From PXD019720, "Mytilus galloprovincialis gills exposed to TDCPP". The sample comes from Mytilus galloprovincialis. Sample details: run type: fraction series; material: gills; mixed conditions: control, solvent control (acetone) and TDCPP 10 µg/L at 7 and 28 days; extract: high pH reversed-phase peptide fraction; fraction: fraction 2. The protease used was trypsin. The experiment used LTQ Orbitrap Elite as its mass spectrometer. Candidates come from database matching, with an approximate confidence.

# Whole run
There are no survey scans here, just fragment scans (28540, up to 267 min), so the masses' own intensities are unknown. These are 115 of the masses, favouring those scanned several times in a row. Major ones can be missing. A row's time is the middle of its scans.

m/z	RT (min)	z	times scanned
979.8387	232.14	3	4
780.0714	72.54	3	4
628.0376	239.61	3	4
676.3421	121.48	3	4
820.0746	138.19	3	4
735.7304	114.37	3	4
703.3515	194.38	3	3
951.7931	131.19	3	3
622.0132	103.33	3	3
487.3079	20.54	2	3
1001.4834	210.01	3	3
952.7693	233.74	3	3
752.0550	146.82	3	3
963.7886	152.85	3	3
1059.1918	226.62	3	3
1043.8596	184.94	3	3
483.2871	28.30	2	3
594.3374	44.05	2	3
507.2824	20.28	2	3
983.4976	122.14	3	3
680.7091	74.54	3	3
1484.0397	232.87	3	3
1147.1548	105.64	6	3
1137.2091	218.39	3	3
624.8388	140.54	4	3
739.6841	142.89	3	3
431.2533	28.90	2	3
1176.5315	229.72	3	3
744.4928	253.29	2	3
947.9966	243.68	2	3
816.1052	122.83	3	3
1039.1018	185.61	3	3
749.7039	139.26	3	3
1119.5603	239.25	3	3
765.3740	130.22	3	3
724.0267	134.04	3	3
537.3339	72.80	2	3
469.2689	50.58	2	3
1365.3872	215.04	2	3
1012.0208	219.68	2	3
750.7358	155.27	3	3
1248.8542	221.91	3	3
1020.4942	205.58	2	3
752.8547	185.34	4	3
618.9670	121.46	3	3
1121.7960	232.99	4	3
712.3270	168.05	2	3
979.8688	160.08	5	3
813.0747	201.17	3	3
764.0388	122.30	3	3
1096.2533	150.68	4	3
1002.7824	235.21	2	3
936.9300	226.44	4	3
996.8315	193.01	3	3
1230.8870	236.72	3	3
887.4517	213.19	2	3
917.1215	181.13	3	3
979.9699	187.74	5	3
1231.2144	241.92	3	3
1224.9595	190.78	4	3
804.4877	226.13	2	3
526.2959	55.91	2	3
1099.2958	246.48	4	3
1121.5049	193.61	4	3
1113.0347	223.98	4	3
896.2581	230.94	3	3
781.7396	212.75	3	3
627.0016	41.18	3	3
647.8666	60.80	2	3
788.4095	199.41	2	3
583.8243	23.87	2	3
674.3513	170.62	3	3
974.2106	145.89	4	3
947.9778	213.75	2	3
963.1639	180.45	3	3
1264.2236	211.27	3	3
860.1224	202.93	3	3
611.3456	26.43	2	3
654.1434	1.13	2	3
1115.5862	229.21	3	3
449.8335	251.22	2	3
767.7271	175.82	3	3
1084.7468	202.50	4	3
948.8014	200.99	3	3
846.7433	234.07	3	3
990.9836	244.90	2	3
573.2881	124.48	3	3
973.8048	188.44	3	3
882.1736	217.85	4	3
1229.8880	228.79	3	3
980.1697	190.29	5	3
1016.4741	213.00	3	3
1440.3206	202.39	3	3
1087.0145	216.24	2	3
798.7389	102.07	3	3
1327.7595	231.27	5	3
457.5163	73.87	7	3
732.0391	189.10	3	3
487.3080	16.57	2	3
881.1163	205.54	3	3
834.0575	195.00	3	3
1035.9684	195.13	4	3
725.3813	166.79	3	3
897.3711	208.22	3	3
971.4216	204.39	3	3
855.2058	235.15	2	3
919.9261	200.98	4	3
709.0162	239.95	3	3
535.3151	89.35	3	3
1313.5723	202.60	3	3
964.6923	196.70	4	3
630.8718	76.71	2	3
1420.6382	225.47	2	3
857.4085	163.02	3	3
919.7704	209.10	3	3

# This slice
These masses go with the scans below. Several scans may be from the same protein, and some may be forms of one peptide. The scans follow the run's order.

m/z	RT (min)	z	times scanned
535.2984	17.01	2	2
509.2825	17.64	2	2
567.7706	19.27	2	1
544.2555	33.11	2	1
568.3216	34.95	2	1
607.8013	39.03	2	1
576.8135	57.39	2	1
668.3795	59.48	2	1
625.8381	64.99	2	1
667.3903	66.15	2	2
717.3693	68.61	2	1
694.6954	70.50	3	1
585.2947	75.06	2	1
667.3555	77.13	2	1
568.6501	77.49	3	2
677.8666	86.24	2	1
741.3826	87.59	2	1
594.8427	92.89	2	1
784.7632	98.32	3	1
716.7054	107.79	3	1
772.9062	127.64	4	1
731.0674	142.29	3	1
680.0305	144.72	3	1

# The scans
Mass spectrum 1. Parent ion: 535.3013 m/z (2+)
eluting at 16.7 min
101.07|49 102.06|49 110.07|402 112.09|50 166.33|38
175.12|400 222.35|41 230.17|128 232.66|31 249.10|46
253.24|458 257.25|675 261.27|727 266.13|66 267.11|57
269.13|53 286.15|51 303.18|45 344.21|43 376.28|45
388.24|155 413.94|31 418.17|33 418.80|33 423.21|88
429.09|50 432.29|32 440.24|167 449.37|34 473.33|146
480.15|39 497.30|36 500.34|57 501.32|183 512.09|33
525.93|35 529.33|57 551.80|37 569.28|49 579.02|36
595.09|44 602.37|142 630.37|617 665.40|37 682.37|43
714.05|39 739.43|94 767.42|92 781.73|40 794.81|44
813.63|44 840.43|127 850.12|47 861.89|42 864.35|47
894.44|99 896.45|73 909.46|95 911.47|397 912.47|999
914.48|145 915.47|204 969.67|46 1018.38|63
Marked peaks: 175.12 = y1, 303.18 = y2, 440.24 = y3, 569.28 = y4, 388.24 = b2, 501.32 = b3, 630.37 = b4, 767.42 = b5, 286.15 = y2-NH3, 423.21 = y3-NH3, 473.33 = a3, 602.37 = a4, 739.43 = a5, 101.07 = immonium Q, 102.06 = immonium E, 110.07 = immonium H, 112.09 = immonium R-NH3, 230.17 = cleaved tag
Matches:
1) [+229.1629]-GTIEHQR 0.65
Protein: Mitochondria-eating protein C-terminal domain-containing protein (MGAL_10B048980, A0A8B6BW48), if the peptide is right

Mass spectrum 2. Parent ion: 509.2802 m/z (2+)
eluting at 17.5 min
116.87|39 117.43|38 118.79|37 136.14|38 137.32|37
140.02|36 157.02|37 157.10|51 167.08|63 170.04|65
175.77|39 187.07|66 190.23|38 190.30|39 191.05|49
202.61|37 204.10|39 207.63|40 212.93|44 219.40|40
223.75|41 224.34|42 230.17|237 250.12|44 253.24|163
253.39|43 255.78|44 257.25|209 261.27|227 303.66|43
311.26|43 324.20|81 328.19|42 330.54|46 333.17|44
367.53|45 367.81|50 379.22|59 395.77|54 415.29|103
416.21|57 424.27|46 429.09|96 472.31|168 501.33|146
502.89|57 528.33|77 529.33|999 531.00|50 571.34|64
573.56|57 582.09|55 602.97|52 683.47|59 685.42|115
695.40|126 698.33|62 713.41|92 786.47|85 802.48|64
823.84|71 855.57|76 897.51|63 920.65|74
Marked peaks: 204.10 = y2, 415.29 = b2, 472.31 = b3, 529.33 = b4, 713.41 = b6, 187.07 = y2-NH3, 695.40 = b6-H2O, 501.33 = a4, 685.42 = a6, 230.17 = cleaved tag
Matches:
1) K[+229.1629]GGGPSTNA 0.60
Protein: SEA domain-containing protein (AM593_05258, A0A3L5TRM2), if the peptide is right

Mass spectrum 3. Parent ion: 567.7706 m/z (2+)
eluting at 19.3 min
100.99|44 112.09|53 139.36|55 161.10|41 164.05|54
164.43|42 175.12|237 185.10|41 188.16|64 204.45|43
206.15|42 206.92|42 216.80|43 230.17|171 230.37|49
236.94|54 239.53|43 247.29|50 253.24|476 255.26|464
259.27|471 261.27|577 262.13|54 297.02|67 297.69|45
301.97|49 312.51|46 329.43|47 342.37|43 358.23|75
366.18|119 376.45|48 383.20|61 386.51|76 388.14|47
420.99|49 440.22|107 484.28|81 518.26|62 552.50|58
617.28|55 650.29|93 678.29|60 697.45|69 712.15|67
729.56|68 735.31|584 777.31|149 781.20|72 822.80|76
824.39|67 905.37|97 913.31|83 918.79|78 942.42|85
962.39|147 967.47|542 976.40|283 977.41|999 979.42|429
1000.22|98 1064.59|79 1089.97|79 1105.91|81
Marked peaks: 175.12 = y1, 617.28 = y5, 777.31 = y6, 358.23 = b1, 518.26 = b2, 678.29 = b3, 735.31 = b4, 383.20 = y3-NH3, 440.22 = y4-NH3, 650.29 = a3, 112.09 = immonium R-NH3, 230.17 = cleaved tag
Matches:
1) [+229.1629]-QC[+57.0215]C[+57.0215]GPQR 0.65
Protein: Phospholipid scramblase (MGAL_10B046166, A0A8B6F419), if the peptide is right

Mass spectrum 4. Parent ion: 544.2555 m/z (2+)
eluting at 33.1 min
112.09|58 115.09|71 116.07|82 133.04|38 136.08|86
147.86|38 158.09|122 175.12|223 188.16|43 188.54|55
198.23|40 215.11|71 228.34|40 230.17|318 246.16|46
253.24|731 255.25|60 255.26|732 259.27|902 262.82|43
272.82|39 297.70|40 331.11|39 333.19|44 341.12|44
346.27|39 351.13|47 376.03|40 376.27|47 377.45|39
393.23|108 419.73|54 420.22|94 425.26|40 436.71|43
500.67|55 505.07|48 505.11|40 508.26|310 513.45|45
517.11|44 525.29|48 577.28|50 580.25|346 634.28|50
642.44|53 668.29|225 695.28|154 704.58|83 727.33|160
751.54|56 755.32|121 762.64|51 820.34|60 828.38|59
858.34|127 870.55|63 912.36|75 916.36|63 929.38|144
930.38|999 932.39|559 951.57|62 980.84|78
Marked peaks: 175.12 = y1, 333.19 = y3, 420.22 = y4, 580.25 = y5, 695.28 = y6, 393.23 = b1, 508.26 = b2, 668.29 = b3, 755.32 = b4, 158.09 = y1-NH3, 215.11 = y2-NH3, 727.33 = a4, 112.09 = immonium R-NH3, 133.04 = immonium C(cam), 136.08 = immonium Y, 230.17 = cleaved tag
Matches:
1) [+229.1629]-YDC[+57.0215]STGR 0.70
Protein: C1q domain-containing protein (MGAL_10B058542, A0A8B6DVP0), if the peptide is right

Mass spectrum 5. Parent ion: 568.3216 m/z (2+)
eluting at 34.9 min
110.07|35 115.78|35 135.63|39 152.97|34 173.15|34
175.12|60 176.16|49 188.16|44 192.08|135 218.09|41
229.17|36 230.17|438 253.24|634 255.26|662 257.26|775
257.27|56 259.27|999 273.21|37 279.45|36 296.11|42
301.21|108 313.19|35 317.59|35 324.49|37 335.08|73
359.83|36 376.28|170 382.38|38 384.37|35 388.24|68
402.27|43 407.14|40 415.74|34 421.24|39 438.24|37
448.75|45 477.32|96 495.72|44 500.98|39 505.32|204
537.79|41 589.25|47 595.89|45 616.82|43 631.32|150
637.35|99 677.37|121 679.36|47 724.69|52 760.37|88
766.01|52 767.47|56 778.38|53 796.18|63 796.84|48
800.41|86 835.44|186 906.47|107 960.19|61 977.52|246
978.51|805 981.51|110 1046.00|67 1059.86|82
Marked peaks: 376.28 = y1, 505.32 = y2, 677.37 = y4, 835.44 = y6, 301.21 = b1, 388.24 = b2, 631.32 = b5, 760.37 = b6, 273.21 = a1, 230.17 = cleaved tag
Matches:
1) [+229.1629]-ASAGDEK[+229.1629] 0.90
Protein: EF-hand domain-containing protein (MGAL_10B006061, A0A8B6FWZ8)

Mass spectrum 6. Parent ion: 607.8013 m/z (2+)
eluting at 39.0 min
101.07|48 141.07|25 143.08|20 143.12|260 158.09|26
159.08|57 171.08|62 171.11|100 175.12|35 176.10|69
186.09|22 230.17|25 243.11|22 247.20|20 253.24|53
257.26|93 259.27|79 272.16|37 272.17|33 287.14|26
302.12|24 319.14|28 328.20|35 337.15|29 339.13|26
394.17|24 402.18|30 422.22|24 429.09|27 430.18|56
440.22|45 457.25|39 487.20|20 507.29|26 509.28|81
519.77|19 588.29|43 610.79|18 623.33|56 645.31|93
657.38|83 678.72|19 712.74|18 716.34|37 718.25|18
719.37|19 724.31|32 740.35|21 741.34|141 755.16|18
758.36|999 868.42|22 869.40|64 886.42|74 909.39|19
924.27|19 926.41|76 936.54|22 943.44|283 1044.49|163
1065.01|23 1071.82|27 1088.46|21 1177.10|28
Marked peaks: 175.12 = y1, 272.17 = y2, 457.25 = y4, 588.29 = y5, 645.31 = y6, 1044.49 = y10, 171.11 = b2, 272.16 = b3, 758.36 = b8, 886.42 = b9, 943.44 = b10, 158.09 = y1-NH3, 440.22 = y4-NH3, 740.35 = b8-H2O, 741.34 = b8-NH3, 869.40 = b9-NH3, 926.41 = b10-NH3, 143.12 = a2, 141.07 = int. TG-H2O, 143.08 = int. P[+15.9949]G-CO, 159.08 = int. TG, 171.08 = int. P[+15.9949]G, 186.09 = int. GQ, 287.14 = int. TGQ, 302.12 = int. P[+15.9949]GM, 430.18 = int. QP[+15.9949]GM, 487.20 = int. P[+15.9949]GMQG, 101.07 = immonium Q
Matches:
1) GLTGQP[+15.9949]GMQGPR 0.99
Protein: Uncharacterized protein (MGAL_10B003274, A0A8B6EZW5)

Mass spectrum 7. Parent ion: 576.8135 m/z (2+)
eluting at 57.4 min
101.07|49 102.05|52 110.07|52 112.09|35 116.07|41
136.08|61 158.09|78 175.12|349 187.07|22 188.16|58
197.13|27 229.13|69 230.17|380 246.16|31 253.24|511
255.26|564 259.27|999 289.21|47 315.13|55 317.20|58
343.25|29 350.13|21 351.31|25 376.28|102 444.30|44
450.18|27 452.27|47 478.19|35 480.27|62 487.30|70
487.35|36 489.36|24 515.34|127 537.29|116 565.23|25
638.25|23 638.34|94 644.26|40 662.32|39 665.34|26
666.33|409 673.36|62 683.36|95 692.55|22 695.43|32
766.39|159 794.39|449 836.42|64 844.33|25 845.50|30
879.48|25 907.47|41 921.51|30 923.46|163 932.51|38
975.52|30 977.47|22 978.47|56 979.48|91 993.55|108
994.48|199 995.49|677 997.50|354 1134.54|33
Marked peaks: 175.12 = y1, 246.16 = y2, 487.30 = y4, 673.36 = y6, 836.42 = y7, 317.20 = b1, 480.27 = b2, 537.29 = b3, 666.33 = b4, 794.39 = b5, 907.47 = b6, 158.09 = y1-NH3, 229.13 = y2-NH3, 289.21 = a1, 452.27 = a2, 638.34 = a4, 766.39 = a5, 879.48 = a6, 315.13 = int. GEQ, 350.13 = int. YGE, 478.19 = int. YGEQ, 101.07 = immonium Q, 102.05 = immonium E, 112.09 = immonium R-NH3, 136.08 = immonium Y, 230.17 = cleaved tag
Matches:
1) [+229.1629]-SYGEQIAR 0.99
Protein: Programmed cell death 6-interacting protein (MGAL_10B068196, A0A8B6D9E3)
Likely also present: [+229.1629]-ITAPTATEAGHC[+57.0215]DR [z=3] - 444.30 = b2, 450.18 = y3, 515.34 = b3, 644.26 = y5, 844.33 = y7

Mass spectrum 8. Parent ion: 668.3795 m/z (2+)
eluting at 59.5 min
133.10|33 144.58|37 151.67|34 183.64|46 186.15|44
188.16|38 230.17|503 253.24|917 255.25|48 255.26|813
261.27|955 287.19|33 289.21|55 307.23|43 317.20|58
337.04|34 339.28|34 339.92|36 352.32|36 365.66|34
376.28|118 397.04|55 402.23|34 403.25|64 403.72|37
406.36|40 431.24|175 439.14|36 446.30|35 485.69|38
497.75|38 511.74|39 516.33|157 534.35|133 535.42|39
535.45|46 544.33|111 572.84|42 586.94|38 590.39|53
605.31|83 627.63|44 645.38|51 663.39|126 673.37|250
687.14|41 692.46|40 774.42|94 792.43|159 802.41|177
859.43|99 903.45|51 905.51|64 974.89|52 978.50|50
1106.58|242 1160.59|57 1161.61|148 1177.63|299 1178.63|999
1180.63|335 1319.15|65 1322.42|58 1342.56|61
Marked peaks: 376.28 = y1, 534.35 = y3, 663.39 = y4, 792.43 = y5, 905.51 = y6, 317.20 = b1, 431.24 = b2, 544.33 = b3, 673.37 = b4, 802.41 = b5, 859.43 = b6, 645.38 = y4-H2O, 774.42 = y5-H2O, 289.21 = a1, 403.25 = a2, 516.33 = a3, 230.17 = cleaved tag
Matches:
1) [+229.1629]-SNLEEGTK[+229.1629] 0.99
Protein: Programmed cell death 6-interacting protein (MGAL_10B068196, A0A8B6D9E3)

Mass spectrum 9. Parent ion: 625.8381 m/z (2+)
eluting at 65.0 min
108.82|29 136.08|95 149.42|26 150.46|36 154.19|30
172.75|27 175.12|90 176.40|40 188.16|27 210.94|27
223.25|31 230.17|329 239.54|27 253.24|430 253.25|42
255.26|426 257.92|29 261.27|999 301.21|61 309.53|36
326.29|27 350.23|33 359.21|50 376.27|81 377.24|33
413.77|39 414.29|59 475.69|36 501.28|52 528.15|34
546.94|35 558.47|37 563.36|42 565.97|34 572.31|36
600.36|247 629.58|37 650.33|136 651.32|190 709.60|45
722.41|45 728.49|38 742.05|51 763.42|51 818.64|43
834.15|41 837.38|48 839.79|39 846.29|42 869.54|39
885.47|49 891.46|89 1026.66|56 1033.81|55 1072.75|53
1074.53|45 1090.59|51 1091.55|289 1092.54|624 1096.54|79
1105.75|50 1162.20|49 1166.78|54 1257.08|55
Marked peaks: 175.12 = y1, 651.32 = y5, 837.38 = y7, 301.21 = b1, 414.29 = b2, 600.36 = b4, 763.42 = b5, 136.08 = immonium Y, 230.17 = cleaved tag
Matches:
1) [+229.1629]-AIADYQANR 0.98
Protein: Phosphoinositide phospholipase C (MGAL_10B076916, A0A8B6EKP0)

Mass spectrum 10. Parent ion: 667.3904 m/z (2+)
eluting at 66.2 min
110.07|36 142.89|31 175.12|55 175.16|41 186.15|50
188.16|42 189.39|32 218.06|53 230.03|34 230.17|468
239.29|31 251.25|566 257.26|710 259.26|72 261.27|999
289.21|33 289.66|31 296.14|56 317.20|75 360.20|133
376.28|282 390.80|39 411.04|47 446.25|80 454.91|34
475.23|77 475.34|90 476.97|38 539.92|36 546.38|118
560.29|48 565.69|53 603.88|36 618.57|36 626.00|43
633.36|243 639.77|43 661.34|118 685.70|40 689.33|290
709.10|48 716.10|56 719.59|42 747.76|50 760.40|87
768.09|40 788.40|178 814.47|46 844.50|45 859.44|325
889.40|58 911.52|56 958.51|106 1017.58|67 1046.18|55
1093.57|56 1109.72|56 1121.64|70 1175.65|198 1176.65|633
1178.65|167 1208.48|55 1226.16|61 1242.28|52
Marked peaks: 376.28 = y1, 475.34 = y2, 546.38 = y3, 1017.58 = y7, 317.20 = b1, 446.25 = b2, 560.29 = b3, 689.33 = b4, 788.40 = b5, 859.44 = b6, 958.51 = b7, 289.21 = a1, 661.34 = a4, 760.40 = a5, 230.17 = cleaved tag
Matches:
1) [+229.1629]-SENEVAVK[+229.1629] 0.90
Protein: Dynein heavy chain, axonemal (MGAL_10B040134, A0A8B6GK18)

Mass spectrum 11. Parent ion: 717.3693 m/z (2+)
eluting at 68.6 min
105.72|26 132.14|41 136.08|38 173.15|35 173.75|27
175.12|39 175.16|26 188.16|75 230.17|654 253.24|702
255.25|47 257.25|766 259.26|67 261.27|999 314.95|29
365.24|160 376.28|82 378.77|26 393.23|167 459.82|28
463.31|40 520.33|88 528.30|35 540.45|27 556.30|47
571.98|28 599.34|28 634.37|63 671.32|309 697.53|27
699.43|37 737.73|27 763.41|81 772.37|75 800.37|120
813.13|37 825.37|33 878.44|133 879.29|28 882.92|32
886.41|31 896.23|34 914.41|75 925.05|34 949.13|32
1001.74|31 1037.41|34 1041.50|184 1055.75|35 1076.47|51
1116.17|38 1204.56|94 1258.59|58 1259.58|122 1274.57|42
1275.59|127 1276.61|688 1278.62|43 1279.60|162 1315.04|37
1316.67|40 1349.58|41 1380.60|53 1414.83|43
Marked peaks: 376.28 = y1, 463.31 = y2, 520.33 = y3, 634.37 = y4, 763.41 = y5, 878.44 = y6, 1041.50 = y7, 393.23 = b1, 556.30 = b2, 671.32 = b3, 800.37 = b4, 914.41 = b5, 365.24 = a1, 528.30 = a2, 772.37 = a4, 886.41 = a5, 136.08 = immonium Y, 230.17 = cleaved tag
Matches:
1) [+229.1629]-YYDENGSK[+229.1629] 0.99
Protein: Glucose-6-phosphate isomerase (MGAL_10B071331, A0A8B6H328)

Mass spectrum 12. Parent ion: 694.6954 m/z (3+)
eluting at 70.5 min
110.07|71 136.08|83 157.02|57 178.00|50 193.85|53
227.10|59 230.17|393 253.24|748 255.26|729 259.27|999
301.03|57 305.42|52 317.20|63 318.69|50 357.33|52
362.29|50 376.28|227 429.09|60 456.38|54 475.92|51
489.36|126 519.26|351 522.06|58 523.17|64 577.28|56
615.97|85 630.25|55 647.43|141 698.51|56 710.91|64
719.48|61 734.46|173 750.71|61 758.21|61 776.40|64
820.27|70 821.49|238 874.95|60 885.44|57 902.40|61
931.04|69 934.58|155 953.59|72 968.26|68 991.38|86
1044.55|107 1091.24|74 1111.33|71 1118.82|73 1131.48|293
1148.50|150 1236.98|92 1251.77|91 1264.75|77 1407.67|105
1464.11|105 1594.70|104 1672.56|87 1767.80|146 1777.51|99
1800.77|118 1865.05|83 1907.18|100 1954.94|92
Marked peaks: 376.28 = y1, 489.36 = y2, 647.43 = y4, 734.46 = y5, 821.49 = y6, 934.58 = y7, 317.20 = b1, 519.26 = b3, 1148.50 = b8, 902.40 = b6-NH3, 1131.48 = b8-NH3, 230.17 = cleaved tag
Matches:
1) [+229.1629]-SSDERDNDISSSAIK[+229.1629] 0.99
Protein: Phosphoinositide phospholipase C (MGAL_10B076916, A0A8B6EKP0)

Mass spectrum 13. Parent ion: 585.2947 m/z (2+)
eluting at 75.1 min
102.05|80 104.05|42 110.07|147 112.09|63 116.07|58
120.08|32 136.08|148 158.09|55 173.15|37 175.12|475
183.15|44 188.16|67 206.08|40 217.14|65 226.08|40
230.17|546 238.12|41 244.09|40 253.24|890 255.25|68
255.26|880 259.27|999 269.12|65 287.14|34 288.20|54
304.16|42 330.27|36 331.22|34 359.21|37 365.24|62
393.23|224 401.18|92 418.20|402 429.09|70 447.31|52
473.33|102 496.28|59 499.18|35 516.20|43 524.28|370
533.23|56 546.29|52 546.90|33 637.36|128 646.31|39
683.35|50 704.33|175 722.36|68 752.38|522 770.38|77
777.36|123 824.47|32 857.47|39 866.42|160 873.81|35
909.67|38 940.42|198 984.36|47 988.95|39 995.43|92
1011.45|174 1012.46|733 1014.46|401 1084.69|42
Marked peaks: 175.12 = y1, 304.16 = y2, 418.20 = y3, 533.23 = y4, 646.31 = y5, 777.36 = y6, 393.23 = b1, 524.28 = b2, 637.36 = b3, 752.38 = b4, 866.42 = b5, 158.09 = y1-NH3, 287.14 = y2-NH3, 401.18 = y3-NH3, 516.20 = y4-NH3, 365.24 = a1, 496.28 = a2, 102.05 = immonium E, 104.05 = immonium M, 112.09 = immonium R-NH3, 136.08 = immonium Y, 230.17 = cleaved tag
Matches:
1) [+229.1629]-YMIDNER 0.99
Protein: FAD dependent oxidoreductase domain-containing protein (MGAL_10B088719, A0A8B6E619)

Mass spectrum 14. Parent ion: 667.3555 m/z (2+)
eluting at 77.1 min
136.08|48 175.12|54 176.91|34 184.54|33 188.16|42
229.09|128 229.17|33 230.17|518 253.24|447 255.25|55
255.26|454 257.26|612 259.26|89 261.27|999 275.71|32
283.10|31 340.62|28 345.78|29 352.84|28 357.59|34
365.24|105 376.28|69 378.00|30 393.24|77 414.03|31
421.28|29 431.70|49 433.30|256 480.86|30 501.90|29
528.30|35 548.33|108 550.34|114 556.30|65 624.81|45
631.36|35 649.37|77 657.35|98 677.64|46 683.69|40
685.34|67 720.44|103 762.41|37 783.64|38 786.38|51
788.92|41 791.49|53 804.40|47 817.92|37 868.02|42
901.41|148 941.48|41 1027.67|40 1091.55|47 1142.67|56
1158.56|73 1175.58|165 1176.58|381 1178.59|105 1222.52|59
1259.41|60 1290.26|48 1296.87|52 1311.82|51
Marked peaks: 376.28 = y1, 433.30 = y2, 548.33 = y3, 649.37 = y4, 941.48 = y6, 393.24 = b1, 556.30 = b2, 685.34 = b3, 786.38 = b4, 901.41 = b5, 631.36 = y4-H2O, 365.24 = a1, 528.30 = a2, 657.35 = a3, 136.08 = immonium Y, 230.17 = cleaved tag
Matches:
1) [+229.1629]-YYETN[+0.9840]GK[+229.1629] 0.99
Protein: Solute carrier family 3 (Neutral and basic amino acid transporter), member 1 (MGAL_10B091771, A0A8B6HIA3)

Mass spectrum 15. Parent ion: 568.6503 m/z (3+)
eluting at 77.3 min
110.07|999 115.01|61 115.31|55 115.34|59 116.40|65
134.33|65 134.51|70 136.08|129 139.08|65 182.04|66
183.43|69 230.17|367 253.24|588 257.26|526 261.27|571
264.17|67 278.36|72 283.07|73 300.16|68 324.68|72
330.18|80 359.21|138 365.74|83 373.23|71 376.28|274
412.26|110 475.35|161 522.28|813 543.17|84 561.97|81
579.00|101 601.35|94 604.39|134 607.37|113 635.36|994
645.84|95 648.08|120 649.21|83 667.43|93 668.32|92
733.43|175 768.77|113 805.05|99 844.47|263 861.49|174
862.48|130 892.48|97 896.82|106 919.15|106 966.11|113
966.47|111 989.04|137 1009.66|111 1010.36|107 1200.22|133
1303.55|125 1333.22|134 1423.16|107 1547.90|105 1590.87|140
Marked peaks: 376.28 = y1, 475.35 = y2, 604.39 = y3, 733.43 = y4, 861.49 = y5, 359.21 = b1, 522.28 = b2, 635.36 = b3, 844.47 = y5-NH3, 607.37 = a3, 110.07 = immonium H, 136.08 = immonium Y, 230.17 = cleaved tag
Matches:
1) [+229.1629]-EYLHAQEEVK[+229.1629] 0.99
Protein: 26S proteasome regulatory subunit 6B (MGAL_10B004106, A0A8B6BZU0)

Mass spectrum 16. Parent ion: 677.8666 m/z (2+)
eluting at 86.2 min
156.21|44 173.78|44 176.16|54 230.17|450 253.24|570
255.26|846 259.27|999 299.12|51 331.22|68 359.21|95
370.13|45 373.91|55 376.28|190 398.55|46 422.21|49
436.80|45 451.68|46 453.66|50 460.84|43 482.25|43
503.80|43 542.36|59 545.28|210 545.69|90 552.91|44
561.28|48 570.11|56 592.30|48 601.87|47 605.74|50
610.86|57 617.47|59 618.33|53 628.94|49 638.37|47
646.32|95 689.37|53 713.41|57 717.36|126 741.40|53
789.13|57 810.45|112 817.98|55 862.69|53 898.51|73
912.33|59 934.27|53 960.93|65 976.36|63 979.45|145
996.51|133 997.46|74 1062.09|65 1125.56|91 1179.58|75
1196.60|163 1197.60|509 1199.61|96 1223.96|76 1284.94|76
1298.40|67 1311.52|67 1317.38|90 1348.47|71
Marked peaks: 376.28 = y1, 638.37 = y3, 810.45 = y5, 996.51 = y7, 359.21 = b1, 545.28 = b3, 646.32 = b4, 717.36 = b5, 979.45 = b7, 331.22 = a1, 618.33 = a4, 689.37 = a5, 230.17 = cleaved tag
Matches:
1) [+229.1629]-EADTAFDK[+229.1629] 0.30
Protein: EF-hand domain-containing protein (MGAL_10B006061, A0A8B6FWZ8), if the peptide is right

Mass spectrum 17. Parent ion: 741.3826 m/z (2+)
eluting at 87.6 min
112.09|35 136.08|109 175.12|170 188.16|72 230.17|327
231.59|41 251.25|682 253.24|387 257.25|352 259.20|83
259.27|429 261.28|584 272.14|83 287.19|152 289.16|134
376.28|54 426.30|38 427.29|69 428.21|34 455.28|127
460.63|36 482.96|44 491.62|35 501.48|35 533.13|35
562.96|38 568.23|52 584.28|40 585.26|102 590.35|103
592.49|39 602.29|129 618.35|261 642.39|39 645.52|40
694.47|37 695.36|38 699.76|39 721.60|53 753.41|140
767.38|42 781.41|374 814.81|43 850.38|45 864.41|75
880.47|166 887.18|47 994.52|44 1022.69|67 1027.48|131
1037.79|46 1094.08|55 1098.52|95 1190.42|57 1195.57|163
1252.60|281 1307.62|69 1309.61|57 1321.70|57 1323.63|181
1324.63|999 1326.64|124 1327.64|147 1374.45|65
Marked peaks: 175.12 = y1, 289.16 = y2, 602.29 = y5, 864.41 = y7, 1027.48 = y8, 1098.52 = y9, 1195.57 = y10, 287.19 = b1, 455.28 = b3, 618.35 = b4, 781.41 = b5, 880.47 = b6, 272.14 = y2-NH3, 584.28 = y5-H2O, 585.26 = y5-NH3, 259.20 = a1, 427.29 = a3, 590.35 = a4, 753.41 = a5, 112.09 = immonium R-NH3, 136.08 = immonium Y, 230.17 = cleaved tag
Matches:
1) [+229.1629]-GPAYYVPSENR 0.99
Protein: Uncharacterized protein (MGAL_10B034925, A0A8B6FB62)

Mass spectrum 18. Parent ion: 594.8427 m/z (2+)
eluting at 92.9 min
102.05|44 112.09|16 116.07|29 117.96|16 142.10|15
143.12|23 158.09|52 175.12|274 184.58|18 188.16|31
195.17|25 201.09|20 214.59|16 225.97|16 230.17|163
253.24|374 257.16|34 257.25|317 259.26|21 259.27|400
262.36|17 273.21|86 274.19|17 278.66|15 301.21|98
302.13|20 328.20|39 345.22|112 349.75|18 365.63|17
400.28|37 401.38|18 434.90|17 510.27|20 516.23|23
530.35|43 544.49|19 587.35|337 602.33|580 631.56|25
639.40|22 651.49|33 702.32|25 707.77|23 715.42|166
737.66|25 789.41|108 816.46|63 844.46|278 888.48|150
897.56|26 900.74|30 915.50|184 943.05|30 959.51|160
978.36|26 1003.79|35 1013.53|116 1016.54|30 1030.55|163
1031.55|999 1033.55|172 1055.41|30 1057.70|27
Marked peaks: 175.12 = y1, 274.19 = y2, 345.22 = y3, 587.35 = y5, 789.41 = y7, 888.48 = y8, 301.21 = b1, 400.28 = b2, 602.33 = b4, 715.42 = b5, 844.46 = b6, 915.50 = b7, 158.09 = y1-NH3, 257.16 = y2-NH3, 328.20 = y3-NH3, 273.21 = a1, 816.46 = a6, 302.13 = int. VSD, 102.05 = immonium E, 112.09 = immonium R-NH3, 230.17 = cleaved tag
Matches:
1) [+229.1629]-AVSDLEAVR 0.99
Protein: Endoplasmic reticulum transmembrane protein (MGAL_10B048611, A0A8B6F1A7)

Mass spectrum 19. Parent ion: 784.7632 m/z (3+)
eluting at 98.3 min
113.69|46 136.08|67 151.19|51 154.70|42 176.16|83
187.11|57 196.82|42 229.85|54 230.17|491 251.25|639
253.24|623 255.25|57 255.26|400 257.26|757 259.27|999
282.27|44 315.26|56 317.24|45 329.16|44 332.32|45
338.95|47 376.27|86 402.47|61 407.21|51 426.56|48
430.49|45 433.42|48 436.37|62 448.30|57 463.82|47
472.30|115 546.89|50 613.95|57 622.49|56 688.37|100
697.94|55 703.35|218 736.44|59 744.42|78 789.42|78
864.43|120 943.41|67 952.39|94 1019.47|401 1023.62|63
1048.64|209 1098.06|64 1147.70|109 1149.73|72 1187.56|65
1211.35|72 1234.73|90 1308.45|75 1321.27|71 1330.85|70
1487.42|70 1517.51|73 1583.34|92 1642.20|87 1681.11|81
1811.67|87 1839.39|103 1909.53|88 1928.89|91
Marked peaks: 376.27 = y1, 1048.64 = y5, 1147.70 = y6, 1234.73 = y7, 472.30 = b2, 688.37 = b4, 1019.47 = b7, 1187.56 = b9-H2O, 315.26 = a1, 230.17 = cleaved tag
Matches:
1) [+229.1629]-LESEESDVSVEEGK[+229.1629]K[+229.1629] 0.90
Protein: ATP-dependent DNA helicase 2 subunit 2 (MGAL_10B049555, A0A8B6GM94)

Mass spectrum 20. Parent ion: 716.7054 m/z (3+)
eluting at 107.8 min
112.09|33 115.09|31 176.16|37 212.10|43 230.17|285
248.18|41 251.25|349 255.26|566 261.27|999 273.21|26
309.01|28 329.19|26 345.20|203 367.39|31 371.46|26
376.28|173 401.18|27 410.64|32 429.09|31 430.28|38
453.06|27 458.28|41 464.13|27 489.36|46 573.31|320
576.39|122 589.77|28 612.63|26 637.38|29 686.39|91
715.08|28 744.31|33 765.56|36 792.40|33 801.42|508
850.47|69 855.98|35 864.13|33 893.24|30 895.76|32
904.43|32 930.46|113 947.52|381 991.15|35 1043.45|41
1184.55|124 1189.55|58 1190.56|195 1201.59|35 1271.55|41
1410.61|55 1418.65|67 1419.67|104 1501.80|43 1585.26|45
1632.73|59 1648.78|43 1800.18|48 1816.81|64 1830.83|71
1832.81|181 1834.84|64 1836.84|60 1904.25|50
Marked peaks: 376.28 = y1, 489.36 = y2, 576.39 = y3, 850.47 = y5, 947.52 = y6, 345.20 = b1, 458.28 = b2, 573.31 = b3, 686.39 = b4, 801.42 = b5, 930.46 = b6, 1201.59 = b8, 1184.55 = b8-NH3, 430.28 = a2, 401.18 = int. DER, 112.09 = immonium R-NH3, 230.17 = cleaved tag
Matches:
1) [+229.1629]-DIDLDERDPNC[+57.0215]SLK[+229.1629] 0.99
Protein: Mitochondria-eating protein C-terminal domain-containing protein (MGAL_10B048980, A0A8B6BW48)

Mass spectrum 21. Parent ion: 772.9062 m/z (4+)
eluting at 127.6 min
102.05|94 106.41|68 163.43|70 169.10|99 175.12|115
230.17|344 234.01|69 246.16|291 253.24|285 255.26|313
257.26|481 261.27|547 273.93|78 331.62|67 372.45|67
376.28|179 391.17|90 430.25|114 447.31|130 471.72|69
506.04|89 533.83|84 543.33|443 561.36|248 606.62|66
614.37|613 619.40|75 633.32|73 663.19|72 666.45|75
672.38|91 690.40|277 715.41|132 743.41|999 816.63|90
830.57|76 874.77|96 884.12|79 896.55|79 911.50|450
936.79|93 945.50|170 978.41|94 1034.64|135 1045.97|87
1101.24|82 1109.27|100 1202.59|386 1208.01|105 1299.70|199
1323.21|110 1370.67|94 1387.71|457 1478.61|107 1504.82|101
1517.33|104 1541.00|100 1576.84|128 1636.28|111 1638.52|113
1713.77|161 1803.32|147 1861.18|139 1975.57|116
Marked peaks: 376.28 = y1, 447.31 = y2, 561.36 = y3, 690.40 = y4, 430.25 = b2, 543.33 = b3, 614.37 = b4, 743.41 = b5, 911.50 = b7, 672.38 = y4-H2O, 715.41 = a5, 945.50 = int. PK[+229.1629]FNDN, 102.05 = immonium E, 230.17 = cleaved tag
Matches:
1) [+229.1629]-AELAEPAVDDDPK[+229.1629]FNDNVENAK[+229.1629] 0.90
Protein: Solute carrier family 3 (Neutral and basic amino acid transporter), member 1 (MGAL_10B091771, A0A8B6HIA3)

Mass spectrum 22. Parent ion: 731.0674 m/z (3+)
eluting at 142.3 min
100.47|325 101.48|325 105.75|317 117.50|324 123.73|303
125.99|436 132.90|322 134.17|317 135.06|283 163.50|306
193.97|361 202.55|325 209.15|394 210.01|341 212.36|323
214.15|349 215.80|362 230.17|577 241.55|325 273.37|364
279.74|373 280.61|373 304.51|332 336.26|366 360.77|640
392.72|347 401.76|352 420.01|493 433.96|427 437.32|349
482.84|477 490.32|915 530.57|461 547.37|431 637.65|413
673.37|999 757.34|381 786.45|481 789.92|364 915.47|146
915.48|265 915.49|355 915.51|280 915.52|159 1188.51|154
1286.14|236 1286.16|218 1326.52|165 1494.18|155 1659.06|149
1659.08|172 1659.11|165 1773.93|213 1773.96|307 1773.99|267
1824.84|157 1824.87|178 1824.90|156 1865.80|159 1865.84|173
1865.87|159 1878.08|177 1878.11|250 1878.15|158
Marked peaks: 490.32 = y2, 673.37 = b4, 786.45 = b5, 915.49 = b6, 230.17 = cleaved tag
Matches:
1) [+229.1629]-TVQDIEVETTDLQNK[+229.1629] 0.90
Protein: Ubiquitin-like domain-containing protein (MGAL_10B082077, A0A8B6D7V7)

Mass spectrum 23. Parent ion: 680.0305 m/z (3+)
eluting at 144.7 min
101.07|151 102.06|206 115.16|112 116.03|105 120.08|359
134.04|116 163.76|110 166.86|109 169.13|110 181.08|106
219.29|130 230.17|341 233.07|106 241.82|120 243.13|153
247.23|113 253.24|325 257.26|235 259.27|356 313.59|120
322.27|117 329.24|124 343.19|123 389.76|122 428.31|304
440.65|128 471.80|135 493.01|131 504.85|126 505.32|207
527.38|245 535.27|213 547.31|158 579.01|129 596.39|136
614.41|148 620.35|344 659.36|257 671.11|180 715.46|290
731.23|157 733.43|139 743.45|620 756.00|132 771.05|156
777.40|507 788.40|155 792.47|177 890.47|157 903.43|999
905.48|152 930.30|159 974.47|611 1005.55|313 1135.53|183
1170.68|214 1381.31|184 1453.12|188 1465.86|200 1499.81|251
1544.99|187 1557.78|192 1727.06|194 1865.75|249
Marked peaks: 505.32 = y2, 620.35 = y3, 733.43 = y4, 905.48 = y6, 329.24 = b1, 428.31 = b2, 527.38 = b3, 614.41 = b4, 743.45 = b5, 1005.55 = b7, 715.46 = a5, 101.07 = immonium Q, 102.06 = immonium E, 120.08 = immonium F, 230.17 = cleaved tag
Matches:
1) [+229.1629]-VVVSEFDQGDLDEK[+229.1629] 0.99
Protein: Sepiapterin reductase (MGAL_10B085214, A0A8B6H4Y6)

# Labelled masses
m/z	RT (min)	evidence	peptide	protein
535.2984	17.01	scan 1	[+229.1629]-GTIEHQR (uncertain)	Mitochondria-eating protein C-terminal domain-containing protein (A0A8B6BW48), if the peptide is right
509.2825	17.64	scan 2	K[+229.1629]GGGPSTNA (uncertain)	SEA domain-containing protein (A0A3L5TRM2), if the peptide is right
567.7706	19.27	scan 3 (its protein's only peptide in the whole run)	[+229.1629]-QC[+57.0215]C[+57.0215]GPQR (uncertain)	Phospholipid scramblase (A0A8B6F419), if the peptide is right (rests on one peptide)
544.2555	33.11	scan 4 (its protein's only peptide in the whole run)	[+229.1629]-YDC[+57.0215]STGR (uncertain)	C1q domain-containing protein (A0A8B6DVP0), if the peptide is right (rests on one peptide)
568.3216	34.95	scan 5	[+229.1629]-ASAGDEK[+229.1629]	EF-hand domain-containing protein (A0A8B6FWZ8)
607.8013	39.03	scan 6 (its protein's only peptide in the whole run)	GLTGQP[+15.9949]GMQGPR	Uncharacterized protein (A0A8B6EZW5) (rests on one peptide)
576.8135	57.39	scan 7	[+229.1629]-SYGEQIAR	Programmed cell death 6-interacting protein (A0A8B6D9E3)
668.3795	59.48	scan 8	[+229.1629]-SNLEEGTK[+229.1629]	Programmed cell death 6-interacting protein (A0A8B6D9E3)
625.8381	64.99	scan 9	[+229.1629]-AIADYQANR	Phosphoinositide phospholipase C (A0A8B6EKP0)
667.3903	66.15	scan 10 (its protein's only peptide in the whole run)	[+229.1629]-SENEVAVK[+229.1629]	Dynein heavy chain, axonemal (A0A8B6GK18) (rests on one peptide)
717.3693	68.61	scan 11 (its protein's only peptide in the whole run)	[+229.1629]-YYDENGSK[+229.1629]	Glucose-6-phosphate isomerase (A0A8B6H328) (rests on one peptide)
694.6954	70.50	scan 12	[+229.1629]-SSDERDNDISSSAIK[+229.1629]	Phosphoinositide phospholipase C (A0A8B6EKP0)
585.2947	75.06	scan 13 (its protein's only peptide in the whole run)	[+229.1629]-YMIDNER	FAD dependent oxidoreductase domain-containing protein (A0A8B6E619) (rests on one peptide)
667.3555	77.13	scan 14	[+229.1629]-YYETN[+0.9840]GK[+229.1629]	Solute carrier family 3 (Neutral and basic amino acid transporter), member 1 (A0A8B6HIA3)
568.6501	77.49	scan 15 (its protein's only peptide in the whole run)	[+229.1629]-EYLHAQEEVK[+229.1629]	26S proteasome regulatory subunit 6B (A0A8B6BZU0) (rests on one peptide)
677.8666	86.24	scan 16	[+229.1629]-EADTAFDK[+229.1629] (only a guess)	EF-hand domain-containing protein (A0A8B6FWZ8), if the peptide is right
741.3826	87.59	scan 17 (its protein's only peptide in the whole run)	[+229.1629]-GPAYYVPSENR	Uncharacterized protein (A0A8B6FB62) (rests on one peptide)
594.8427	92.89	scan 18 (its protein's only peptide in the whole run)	[+229.1629]-AVSDLEAVR	Endoplasmic reticulum transmembrane protein (A0A8B6F1A7) (rests on one peptide)
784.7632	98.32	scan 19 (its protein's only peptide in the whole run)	[+229.1629]-LESEESDVSVEEGK[+229.1629]K[+229.1629]	ATP-dependent DNA helicase 2 subunit 2 (A0A8B6GM94) (rests on one peptide)
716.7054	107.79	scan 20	[+229.1629]-DIDLDERDPNC[+57.0215]SLK[+229.1629]	Mitochondria-eating protein C-terminal domain-containing protein (A0A8B6BW48)
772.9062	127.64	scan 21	[+229.1629]-AELAEPAVDDDPK[+229.1629]FNDNVENAK[+229.1629]	Solute carrier family 3 (Neutral and basic amino acid transporter), member 1 (A0A8B6HIA3)
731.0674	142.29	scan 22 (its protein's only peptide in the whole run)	[+229.1629]-TVQDIEVETTDLQNK[+229.1629]	Ubiquitin-like domain-containing protein (A0A8B6D7V7) (rests on one peptide)
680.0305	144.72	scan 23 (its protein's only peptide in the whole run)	[+229.1629]-VVVSEFDQGDLDEK[+229.1629]	Sepiapterin reductase (A0A8B6H4Y6) (rests on one peptide)

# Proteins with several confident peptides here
- Scans 7 and 8: 2 peptides of Programmed cell death 6-interacting protein (MGAL_10B068196, A0A8B6D9E3). These scans cover residues 270-277 and 671-678 of its 883 residues.
- Scans 9 and 12: 2 peptides of Phosphoinositide phospholipase C (MGAL_10B076916, A0A8B6EKP0). These scans cover residues 374-388 and 719-727 of its 1321 residues.
- Scans 14 and 21: 2 peptides of Solute carrier family 3 (Neutral and basic amino acid transporter), member 1 (MGAL_10B091771, A0A8B6HIA3). These scans cover residues 15-36 and 394-400 of its 659 residues.